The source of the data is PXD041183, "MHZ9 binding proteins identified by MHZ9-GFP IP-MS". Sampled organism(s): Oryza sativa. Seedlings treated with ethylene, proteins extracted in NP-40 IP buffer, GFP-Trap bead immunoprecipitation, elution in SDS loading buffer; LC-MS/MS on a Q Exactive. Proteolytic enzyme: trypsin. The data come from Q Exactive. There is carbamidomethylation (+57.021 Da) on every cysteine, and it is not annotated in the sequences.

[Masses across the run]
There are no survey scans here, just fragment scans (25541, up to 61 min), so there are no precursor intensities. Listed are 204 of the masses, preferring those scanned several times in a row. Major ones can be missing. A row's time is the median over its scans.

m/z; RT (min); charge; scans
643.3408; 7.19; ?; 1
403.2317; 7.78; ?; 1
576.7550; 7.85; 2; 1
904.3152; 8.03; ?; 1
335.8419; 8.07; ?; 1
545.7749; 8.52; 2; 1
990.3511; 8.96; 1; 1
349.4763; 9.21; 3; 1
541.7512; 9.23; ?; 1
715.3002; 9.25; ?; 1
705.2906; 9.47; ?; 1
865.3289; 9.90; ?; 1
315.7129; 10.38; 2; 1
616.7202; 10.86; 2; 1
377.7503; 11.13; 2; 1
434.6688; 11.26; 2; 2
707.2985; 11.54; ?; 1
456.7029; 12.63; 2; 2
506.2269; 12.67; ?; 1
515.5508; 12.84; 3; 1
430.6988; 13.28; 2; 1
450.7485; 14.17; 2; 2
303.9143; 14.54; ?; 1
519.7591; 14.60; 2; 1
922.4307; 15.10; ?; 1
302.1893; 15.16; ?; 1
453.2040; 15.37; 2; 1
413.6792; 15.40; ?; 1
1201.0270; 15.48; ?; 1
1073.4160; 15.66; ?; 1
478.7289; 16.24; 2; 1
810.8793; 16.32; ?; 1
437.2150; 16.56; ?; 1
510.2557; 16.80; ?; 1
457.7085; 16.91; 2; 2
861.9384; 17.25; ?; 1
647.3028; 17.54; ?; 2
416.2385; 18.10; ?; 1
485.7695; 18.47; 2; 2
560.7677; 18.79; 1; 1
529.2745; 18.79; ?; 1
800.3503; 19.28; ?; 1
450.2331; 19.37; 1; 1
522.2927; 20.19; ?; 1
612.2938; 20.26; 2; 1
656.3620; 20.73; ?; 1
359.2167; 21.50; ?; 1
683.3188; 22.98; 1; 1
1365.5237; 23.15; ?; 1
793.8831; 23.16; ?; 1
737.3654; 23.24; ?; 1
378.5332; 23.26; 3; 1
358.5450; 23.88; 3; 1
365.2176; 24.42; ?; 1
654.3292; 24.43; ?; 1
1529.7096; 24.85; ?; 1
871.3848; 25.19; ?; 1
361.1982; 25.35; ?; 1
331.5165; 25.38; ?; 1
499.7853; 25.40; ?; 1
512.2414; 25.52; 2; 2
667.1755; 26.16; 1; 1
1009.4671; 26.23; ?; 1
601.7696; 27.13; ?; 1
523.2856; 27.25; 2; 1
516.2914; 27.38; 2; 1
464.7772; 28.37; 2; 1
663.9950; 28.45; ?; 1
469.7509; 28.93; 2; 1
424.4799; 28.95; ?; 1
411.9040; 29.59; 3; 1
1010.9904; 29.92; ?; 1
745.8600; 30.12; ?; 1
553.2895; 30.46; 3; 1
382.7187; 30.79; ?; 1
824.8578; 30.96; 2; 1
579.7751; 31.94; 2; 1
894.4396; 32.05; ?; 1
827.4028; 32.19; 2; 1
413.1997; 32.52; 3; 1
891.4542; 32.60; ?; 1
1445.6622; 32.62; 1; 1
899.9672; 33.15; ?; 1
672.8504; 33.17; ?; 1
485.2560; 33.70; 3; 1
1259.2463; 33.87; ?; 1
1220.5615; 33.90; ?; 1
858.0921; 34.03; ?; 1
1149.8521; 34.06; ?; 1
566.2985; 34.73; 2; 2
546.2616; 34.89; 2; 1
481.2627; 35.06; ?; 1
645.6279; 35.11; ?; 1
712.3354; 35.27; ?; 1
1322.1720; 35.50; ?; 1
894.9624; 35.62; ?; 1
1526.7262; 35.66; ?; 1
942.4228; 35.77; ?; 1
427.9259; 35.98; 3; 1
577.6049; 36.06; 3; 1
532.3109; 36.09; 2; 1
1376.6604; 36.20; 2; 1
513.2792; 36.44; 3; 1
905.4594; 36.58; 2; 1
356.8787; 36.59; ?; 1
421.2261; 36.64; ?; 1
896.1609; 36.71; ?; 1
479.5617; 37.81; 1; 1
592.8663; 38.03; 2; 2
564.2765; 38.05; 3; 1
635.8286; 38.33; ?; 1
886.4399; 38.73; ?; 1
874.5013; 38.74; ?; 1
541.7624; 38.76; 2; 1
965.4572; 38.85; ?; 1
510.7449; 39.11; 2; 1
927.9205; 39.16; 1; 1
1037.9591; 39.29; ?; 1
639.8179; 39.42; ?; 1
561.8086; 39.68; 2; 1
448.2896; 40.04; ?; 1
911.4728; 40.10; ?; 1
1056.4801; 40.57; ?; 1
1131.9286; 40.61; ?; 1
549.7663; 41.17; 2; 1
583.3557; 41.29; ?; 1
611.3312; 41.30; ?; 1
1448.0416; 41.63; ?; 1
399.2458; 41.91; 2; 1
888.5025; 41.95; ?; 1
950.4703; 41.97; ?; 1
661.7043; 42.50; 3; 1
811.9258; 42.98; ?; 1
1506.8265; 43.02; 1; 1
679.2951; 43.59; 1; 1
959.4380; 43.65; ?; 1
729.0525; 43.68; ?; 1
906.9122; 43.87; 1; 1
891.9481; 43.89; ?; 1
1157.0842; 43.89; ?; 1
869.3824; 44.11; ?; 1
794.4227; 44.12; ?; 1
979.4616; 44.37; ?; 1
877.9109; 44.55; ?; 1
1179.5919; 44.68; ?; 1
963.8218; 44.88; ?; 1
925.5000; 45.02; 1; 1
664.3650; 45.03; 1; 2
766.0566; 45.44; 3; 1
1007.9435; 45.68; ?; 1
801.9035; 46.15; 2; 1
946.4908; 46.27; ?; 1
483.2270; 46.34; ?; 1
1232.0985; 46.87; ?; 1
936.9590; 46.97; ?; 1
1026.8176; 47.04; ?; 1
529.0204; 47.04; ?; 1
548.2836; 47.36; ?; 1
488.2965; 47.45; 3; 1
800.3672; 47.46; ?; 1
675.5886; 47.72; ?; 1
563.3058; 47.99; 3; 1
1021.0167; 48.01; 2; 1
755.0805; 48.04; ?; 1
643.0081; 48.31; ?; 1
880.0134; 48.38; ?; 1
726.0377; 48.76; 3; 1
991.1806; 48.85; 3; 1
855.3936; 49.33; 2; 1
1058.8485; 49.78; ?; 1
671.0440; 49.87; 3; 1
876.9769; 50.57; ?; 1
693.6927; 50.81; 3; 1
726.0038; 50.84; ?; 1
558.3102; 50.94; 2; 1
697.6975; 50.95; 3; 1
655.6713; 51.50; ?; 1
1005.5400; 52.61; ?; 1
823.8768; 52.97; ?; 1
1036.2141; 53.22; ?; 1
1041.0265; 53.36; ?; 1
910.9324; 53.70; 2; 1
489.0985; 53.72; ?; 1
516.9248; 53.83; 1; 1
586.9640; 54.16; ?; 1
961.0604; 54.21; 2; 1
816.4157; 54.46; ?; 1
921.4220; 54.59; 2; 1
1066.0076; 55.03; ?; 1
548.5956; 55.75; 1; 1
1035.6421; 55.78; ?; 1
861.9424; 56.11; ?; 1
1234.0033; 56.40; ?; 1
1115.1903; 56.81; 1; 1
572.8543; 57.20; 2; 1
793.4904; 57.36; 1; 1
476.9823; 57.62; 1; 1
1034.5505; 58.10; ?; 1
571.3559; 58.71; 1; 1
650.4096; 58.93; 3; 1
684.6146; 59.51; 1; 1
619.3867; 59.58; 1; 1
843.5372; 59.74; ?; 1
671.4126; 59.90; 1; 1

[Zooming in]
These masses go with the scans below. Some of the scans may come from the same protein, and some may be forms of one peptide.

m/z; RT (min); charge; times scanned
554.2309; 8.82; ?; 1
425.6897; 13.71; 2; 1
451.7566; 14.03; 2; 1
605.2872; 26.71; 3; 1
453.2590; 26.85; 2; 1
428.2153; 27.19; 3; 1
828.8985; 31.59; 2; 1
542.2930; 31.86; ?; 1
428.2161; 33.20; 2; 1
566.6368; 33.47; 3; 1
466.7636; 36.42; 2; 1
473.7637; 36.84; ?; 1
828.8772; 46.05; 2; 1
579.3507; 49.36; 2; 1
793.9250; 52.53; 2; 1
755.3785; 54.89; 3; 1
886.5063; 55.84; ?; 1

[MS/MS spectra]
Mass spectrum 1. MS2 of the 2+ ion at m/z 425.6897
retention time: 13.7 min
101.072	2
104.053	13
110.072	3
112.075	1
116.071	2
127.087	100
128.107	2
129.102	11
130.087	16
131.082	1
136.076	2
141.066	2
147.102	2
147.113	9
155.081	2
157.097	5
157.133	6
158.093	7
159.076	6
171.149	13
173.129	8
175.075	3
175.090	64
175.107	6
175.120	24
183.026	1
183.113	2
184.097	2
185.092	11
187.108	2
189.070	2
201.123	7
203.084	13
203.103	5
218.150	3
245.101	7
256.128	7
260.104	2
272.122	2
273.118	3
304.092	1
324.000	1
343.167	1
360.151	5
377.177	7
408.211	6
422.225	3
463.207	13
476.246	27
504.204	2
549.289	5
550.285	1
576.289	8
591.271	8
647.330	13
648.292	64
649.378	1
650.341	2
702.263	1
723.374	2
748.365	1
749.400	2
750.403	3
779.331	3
Peptide call: AMGDVSDR
Est. probability: 99%
Explained peaks: 104.05: Imm-M; 158.09: y1-NH3; 175.09: a2; 175.12: y1; 187.11: VS internal; 189.07: MG internal; 203.08: b2; 260.10: b3; 272.12: GDV internal; 273.12: y2-NH3; 360.15: y3-NH3; 377.18: y3; 476.25: y4; 591.27: y5; 648.29: y6; 779.33: y7

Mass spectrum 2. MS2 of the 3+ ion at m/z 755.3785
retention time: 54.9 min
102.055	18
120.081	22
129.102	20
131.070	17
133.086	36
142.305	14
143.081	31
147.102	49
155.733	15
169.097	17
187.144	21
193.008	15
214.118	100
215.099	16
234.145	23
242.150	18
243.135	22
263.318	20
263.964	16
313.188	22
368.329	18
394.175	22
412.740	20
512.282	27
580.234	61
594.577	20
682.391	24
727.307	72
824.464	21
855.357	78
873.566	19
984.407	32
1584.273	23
Peptide call: AAAVAQAVAALETLEGAFGECSK
Est. probability: 99%
Explained peaks: 102.06: Imm-E; 120.08: Imm-F; 129.10: y1-H2O; 143.08: b2; 214.12: b3; 234.15: y2; 242.15: AAV internal; 243.14: LE internal; 313.19: b4; 394.18: y3; 512.28: b6; 580.23: y5; 682.39: b8; 727.31: y6; 824.46: b10; 855.36: y8; 984.41: y9

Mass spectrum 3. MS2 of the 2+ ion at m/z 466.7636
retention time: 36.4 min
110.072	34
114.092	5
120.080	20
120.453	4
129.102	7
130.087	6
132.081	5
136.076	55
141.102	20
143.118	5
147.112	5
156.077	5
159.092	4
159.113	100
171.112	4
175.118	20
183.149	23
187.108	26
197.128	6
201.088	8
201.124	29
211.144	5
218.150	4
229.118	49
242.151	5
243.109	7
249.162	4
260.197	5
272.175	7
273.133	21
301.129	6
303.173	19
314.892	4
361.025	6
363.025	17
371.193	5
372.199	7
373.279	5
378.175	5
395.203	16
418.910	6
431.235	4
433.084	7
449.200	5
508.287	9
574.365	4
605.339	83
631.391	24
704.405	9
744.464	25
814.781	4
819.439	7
Peptide call: IDVPIYGR
Est. probability: 99%
Explained peaks: 136.08: Imm-Y; 175.12: y1; 201.12: a2; 229.12: b2; 303.17: y5 2+; 378.18: y3-NH3; 395.20: y3; 508.29: y4; 605.34: y5; 704.41: y6; 819.44: y7

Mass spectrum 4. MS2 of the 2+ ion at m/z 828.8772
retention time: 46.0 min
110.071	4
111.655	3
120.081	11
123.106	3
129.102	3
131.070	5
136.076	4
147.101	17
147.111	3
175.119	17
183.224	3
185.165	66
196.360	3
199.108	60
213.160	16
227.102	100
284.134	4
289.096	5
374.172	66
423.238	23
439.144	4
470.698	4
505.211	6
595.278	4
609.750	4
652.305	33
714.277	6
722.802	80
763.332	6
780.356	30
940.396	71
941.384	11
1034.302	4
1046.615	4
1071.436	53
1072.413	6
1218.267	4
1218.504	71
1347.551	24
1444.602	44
Peptide call: VIPEFMCQGGDFTR
Est. probability: 99%
Explained peaks: 120.08: Imm-F; 175.12: y1; 185.17: a2; 199.11: PE-CO internal; 213.16: b2; 227.10: PE internal; 289.10: CQ internal; 374.17: PEF internal; 423.24: y3; 439.14: FMC internal; 470.70: y8 2+; 505.21: PEFM internal; 595.28: y5; 609.75: y10 2+; 652.31: y6; 722.80: y12 2+; 763.33: y7-NH3; 780.36: y7; 940.40: y8; 1071.44: y9; 1218.50: y10; 1347.55: y11; 1444.60: y12

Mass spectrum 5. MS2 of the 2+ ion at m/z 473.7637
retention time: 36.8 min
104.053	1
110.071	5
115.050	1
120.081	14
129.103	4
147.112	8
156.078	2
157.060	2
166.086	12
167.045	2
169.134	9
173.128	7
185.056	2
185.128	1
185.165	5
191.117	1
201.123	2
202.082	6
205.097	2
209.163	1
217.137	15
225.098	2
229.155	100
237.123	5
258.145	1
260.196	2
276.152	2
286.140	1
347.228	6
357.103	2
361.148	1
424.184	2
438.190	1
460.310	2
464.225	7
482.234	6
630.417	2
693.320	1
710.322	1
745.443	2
Peptide call: SNDGLLSLK
Est. probability: 90%
Explained peaks: 129.10: y1-H2O; 147.11: y1; 185.06: b2-NH3; 202.08: b2; 260.20: y2; 347.23: y3; 357.10: b4-NH3; 460.31: y4; 630.42: y6; 745.44: y7

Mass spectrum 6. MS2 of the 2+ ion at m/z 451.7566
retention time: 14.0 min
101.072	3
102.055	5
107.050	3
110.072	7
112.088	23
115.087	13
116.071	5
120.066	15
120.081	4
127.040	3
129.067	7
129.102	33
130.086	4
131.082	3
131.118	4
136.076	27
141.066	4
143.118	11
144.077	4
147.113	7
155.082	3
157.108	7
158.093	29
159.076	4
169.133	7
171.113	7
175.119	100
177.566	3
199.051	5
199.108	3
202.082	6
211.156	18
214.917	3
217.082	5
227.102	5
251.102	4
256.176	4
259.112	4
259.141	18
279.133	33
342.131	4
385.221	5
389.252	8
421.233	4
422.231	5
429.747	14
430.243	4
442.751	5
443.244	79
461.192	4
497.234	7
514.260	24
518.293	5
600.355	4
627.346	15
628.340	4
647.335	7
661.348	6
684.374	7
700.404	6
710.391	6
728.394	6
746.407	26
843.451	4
Peptide call: RVEELTR
Est. probability: 99%
Explained peaks: 102.06: Imm-E; 112.09: Imm-R-NH3; 157.11: y1-H2O; 158.09: y1-NH3; 175.12: y1; 256.18: b2; 259.14: y2-NH3; 385.22: b3; 389.25: y3; 442.75: p-H2O 2+; 443.24: p-NH3 2+; 497.23: b4-NH3; 514.26: b4; 518.29: y4; 627.35: b5; 647.34: y5; 700.40: a6; 710.39: b6-H2O; 728.39: b6; 746.41: y6

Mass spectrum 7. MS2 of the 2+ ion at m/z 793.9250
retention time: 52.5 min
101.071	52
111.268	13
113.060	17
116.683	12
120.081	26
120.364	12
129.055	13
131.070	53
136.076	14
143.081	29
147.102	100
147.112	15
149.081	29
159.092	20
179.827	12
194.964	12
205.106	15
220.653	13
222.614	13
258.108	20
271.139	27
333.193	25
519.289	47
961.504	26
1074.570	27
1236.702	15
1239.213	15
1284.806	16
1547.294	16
Peptide call: AAQELLDEVVSVWK
Est. probability: 99%
Explained peaks: 101.07: Imm-Q; 143.08: b2; 147.11: y1; 159.09: Imm-W; 271.14: b3; 333.19: y2; 519.29: y4; 961.50: y8; 1074.57: y9

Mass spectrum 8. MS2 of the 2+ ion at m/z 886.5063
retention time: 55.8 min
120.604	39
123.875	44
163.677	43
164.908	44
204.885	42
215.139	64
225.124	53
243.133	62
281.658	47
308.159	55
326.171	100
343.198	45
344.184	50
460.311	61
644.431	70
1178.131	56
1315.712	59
Peptide call: ELTLQEAETIALSILK
Est. probability: 90%
Explained peaks: 215.14: a2; 225.12: b2-H2O; 243.13: b2; 326.17: b3-H2O; 343.20: TLQ internal; 344.18: b3; 460.31: y4; 644.43: y6

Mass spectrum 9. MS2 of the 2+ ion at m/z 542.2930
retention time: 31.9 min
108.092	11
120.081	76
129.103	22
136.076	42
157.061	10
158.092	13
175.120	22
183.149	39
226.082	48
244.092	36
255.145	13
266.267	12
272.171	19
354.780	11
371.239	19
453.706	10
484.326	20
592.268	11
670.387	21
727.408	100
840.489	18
Peptide call: ENLGGEIVPR
Est. probability: 99%
Explained peaks: 158.09: y1-NH3; 175.12: y1; 226.08: b2-H2O; 244.09: b2; 255.15: y2-NH3; 272.17: y2; 371.24: y3; 484.33: y4; 670.39: y6; 727.41: y7; 840.49: y8

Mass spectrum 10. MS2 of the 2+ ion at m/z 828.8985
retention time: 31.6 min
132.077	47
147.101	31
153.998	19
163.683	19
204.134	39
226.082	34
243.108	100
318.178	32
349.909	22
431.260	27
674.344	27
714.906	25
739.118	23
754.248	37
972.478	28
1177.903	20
Peptide call: NQQDAQNAINELNGK
Est. probability: 90%
Explained peaks: 204.13: y2; 226.08: b2-NH3; 243.11: b2; 318.18: y3; 431.26: y4; 674.34: y6

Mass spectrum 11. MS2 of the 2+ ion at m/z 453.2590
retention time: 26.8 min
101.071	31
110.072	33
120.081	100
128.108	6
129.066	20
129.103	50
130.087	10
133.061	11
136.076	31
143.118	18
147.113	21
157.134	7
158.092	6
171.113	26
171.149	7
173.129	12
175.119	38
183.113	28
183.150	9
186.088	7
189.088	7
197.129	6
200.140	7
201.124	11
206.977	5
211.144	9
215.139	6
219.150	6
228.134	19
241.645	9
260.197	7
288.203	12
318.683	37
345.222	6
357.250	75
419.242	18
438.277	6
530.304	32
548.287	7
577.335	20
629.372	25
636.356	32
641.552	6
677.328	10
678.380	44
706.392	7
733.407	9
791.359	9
Peptide call: GAVTGYPLK
Est. probability: 99%
Explained peaks: 101.07: a2; 129.07: b2; 129.10: y1-H2O; 130.09: y1-NH3; 136.08: Imm-Y; 147.11: y1; 200.14: a3; 228.13: b3; 260.20: y2; 357.25: y3; 577.34: y5; 678.38: y6

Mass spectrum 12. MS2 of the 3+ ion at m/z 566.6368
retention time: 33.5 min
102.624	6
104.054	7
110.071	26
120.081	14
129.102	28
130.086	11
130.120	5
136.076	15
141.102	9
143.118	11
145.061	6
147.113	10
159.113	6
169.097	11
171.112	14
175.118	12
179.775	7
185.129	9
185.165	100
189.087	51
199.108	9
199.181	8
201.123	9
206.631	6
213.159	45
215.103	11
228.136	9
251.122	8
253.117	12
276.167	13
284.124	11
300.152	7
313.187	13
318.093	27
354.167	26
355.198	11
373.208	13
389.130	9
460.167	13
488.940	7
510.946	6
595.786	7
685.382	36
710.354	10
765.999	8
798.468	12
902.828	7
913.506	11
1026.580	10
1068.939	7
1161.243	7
Peptide call: VIDSDAALDLPSKPEK
Est. probability: 90%
Explained peaks: 129.10: y1-H2O; 130.09: y1-NH3; 147.11: y1; 185.17: a2; 213.16: b2; 300.15: ALD internal; 313.19: PSK internal; 318.09: DSD internal; 355.20: y3-H2O; 373.21: y3; 389.13: DSDA internal; 685.38: y6; 798.47: y7; 913.51: y8; 1026.58: y9

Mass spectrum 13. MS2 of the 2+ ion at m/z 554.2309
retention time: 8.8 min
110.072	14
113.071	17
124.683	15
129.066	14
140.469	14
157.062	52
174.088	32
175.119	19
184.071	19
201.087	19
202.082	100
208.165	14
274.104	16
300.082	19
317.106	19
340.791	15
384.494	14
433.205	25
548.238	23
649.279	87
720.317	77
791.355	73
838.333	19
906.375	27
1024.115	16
Peptide call: NSDAATDEER
Est. probability: 99%
Explained peaks: 174.09: a2; 175.12: y1; 184.07: b2-H2O; 202.08: b2; 274.10: SDA internal; 300.08: b3-NH3; 317.11: b3; 433.21: y3; 548.24: y4; 649.28: y5; 720.32: y6; 791.36: y7; 906.38: y8

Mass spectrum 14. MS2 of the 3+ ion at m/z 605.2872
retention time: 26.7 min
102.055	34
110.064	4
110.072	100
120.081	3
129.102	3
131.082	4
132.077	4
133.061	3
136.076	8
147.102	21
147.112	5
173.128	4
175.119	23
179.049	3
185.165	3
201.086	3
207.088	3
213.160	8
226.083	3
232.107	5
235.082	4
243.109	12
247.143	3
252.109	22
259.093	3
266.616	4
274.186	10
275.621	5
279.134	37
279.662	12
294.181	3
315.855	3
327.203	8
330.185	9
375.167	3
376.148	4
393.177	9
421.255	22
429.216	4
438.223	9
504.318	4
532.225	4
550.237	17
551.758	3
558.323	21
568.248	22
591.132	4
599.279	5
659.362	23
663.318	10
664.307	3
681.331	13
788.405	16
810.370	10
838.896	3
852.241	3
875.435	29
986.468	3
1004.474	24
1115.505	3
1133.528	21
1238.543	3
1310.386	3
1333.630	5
Peptide call: HNQTSIEESETHFVR
Est. probability: 99%
Explained peaks: 102.06: Imm-E; 110.07: Imm-H; 120.08: Imm-F; 175.12: y1; 232.11: b4-H2O 2+; 235.08: b2-NH3; 243.11: NQ internal; 247.14: FV internal; 252.11: b2; 259.09: EE internal; 274.19: y2; 275.62: b5-H2O 2+; 279.66: y4 2+; 330.19: y5 2+; 421.26: y3; 429.22: y7-H2O 2+; 438.22: y7 2+; 550.24: b5-H2O; 568.25: b5; 599.28: p-H2O 3+; 659.36: y5; 663.32: b6-H2O; 664.31: b6-NH3; 681.33: b6; 788.41: y6; 810.37: b7; 838.90: y14 2+; 875.44: y7; 986.47: y8-H2O; 1004.47: y8; 1115.51: y9-H2O; 1133.53: y9; 1238.54: b11-H2O; 1333.63: y11

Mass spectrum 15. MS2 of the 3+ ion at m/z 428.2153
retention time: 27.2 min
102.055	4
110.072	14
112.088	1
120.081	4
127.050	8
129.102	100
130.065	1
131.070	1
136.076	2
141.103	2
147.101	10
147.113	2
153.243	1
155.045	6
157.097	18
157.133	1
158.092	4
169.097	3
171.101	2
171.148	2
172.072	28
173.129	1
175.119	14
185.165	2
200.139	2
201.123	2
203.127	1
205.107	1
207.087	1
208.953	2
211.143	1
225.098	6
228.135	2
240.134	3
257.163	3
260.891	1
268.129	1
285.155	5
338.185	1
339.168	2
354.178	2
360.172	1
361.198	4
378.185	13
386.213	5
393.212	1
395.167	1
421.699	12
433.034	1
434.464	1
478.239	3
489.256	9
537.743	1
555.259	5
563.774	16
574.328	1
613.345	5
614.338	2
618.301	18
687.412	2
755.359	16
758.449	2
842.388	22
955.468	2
Peptide call: GVGNLSHEQWR
Est. probability: 99%
Explained peaks: 102.06: Imm-E; 110.07: Imm-H; 112.09: Imm-R-NH3; 129.10: a2; 157.10: b2; 158.09: y1-NH3; 172.07: GN internal; 173.13: LS-CO internal; 175.12: y1; 200.14: NL-CO internal; 201.12: LS internal; 207.09: SH-H2O internal; 225.10: SH internal; 228.14: NL internal; 285.16: GNL internal; 338.19: LSH internal; 361.20: y2; 378.19: y5 2+; 395.17: HEQ internal; 421.70: y6 2+; 478.24: y7 2+; 489.26: y3; 555.26: y9-NH3 2+; 563.77: y9 2+; 618.30: y4; 755.36: y5; 842.39: y6; 955.47: y7

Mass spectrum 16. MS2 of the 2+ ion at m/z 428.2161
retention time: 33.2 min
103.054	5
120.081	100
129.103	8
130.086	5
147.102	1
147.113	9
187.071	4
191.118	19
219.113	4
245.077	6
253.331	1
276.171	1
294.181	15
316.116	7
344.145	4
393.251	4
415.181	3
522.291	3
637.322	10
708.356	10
Peptide call: FADEVFK
Est. probability: 99%
Explained peaks: 120.08: Imm-F; 129.10: y1-H2O; 130.09: y1-NH3; 147.11: y1; 187.07: AD internal; 191.12: a2; 219.11: b2; 245.08: DE internal; 276.17: y2-H2O; 294.18: y2; 316.12: ADE internal; 344.15: DEV internal; 393.25: y3; 415.18: ADEV internal; 522.29: y4; 637.32: y5; 708.36: y6

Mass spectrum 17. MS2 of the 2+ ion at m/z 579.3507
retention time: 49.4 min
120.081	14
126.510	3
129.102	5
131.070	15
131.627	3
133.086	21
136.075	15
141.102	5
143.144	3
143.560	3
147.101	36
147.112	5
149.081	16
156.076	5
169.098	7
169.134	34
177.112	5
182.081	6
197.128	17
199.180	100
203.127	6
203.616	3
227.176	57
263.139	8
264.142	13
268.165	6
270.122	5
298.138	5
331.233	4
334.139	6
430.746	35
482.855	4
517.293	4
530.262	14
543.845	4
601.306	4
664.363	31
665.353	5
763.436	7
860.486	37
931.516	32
Peptide call: IIAPVFADLAK
Est. probability: 99%
Explained peaks: 120.08: Imm-F; 129.10: y1-H2O; 141.10: AP-CO internal; 147.11: y1; 169.10: AP internal; 169.13: PV-CO internal; 197.13: PV internal; 199.18: a2; 227.18: b2; 268.17: APV internal; 331.23: y3; 334.14: FAD internal; 430.75: y8 2+; 517.29: y5; 530.26: PVFAD internal; 664.36: y6; 763.44: y7; 860.49: y8; 931.52: y9

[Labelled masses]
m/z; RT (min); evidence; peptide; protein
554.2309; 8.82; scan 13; NSDAATDEER; DBB1
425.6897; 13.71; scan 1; AMGDVSDR; DBB1
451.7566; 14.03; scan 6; RVEELTR; DBB1
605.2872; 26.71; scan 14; HNQTSIEESETHFVR; DBB1
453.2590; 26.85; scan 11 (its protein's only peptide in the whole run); GAVTGYPLK; Os07g0623000 protein (A0A0P0X8S8) (rests on one peptide)
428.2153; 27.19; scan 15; GVGNLSHEQWR; DBB1
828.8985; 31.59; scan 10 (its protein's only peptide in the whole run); NQQDAQNAINELNGK; Os11g0620100 protein (Q2R134) (rests on one peptide)
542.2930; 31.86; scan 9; ENLGGEIVPR; DBB1
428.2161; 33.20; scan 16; FADEVFK; Peptidyl-prolyl cis-trans isomerase (A0A0P0VE12)
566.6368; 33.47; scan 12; VIDSDAALDLPSKPEK; Glutathione reductase (Q7G6Z6)
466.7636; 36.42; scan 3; IDVPIYGR; DBB1
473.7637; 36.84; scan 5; SNDGLLSLK; Glutathione reductase (Q7G6Z6)
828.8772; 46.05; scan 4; VIPEFMCQGGDFTR; Peptidyl-prolyl cis-trans isomerase (A0A0P0VE12)
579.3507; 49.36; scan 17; IIAPVFADLAK; RTRXH2
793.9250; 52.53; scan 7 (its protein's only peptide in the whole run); AAQELLDEVVSVWK; Homeodomain protein (A0A0P0W246) (rests on one peptide)
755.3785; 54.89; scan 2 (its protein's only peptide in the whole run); AAAVAQAVAALETLEGAFGECSK; GSTU6 (rests on one peptide)
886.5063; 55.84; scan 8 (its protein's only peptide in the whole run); ELTLQEAETIALSILK; PAE1 (rests on one peptide)

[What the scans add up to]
- Scans 1, 3, 6, 9, 13, 14 and 15: 7 peptides of DNA damage-binding protein 1 (DBB1, Q6L4S0). These scans cover residues 54-61, 103-110, 575-584, 735-749, 941-950, 1024-1034 and 1082-1088 of its 1090 residues.
- Scans 4 and 16: 2 peptides of Peptidyl-prolyl cis-trans isomerase (Os02g0121300, A0A0P0VE12). These scans cover residues 63-76 and 90-96 of its 172 residues.
- Scans 5 and 12: 2 peptides of Glutathione reductase (OJ1607A12.5, Q7G6Z6). These scans cover residues 238-253 and 321-329 of its 555 residues.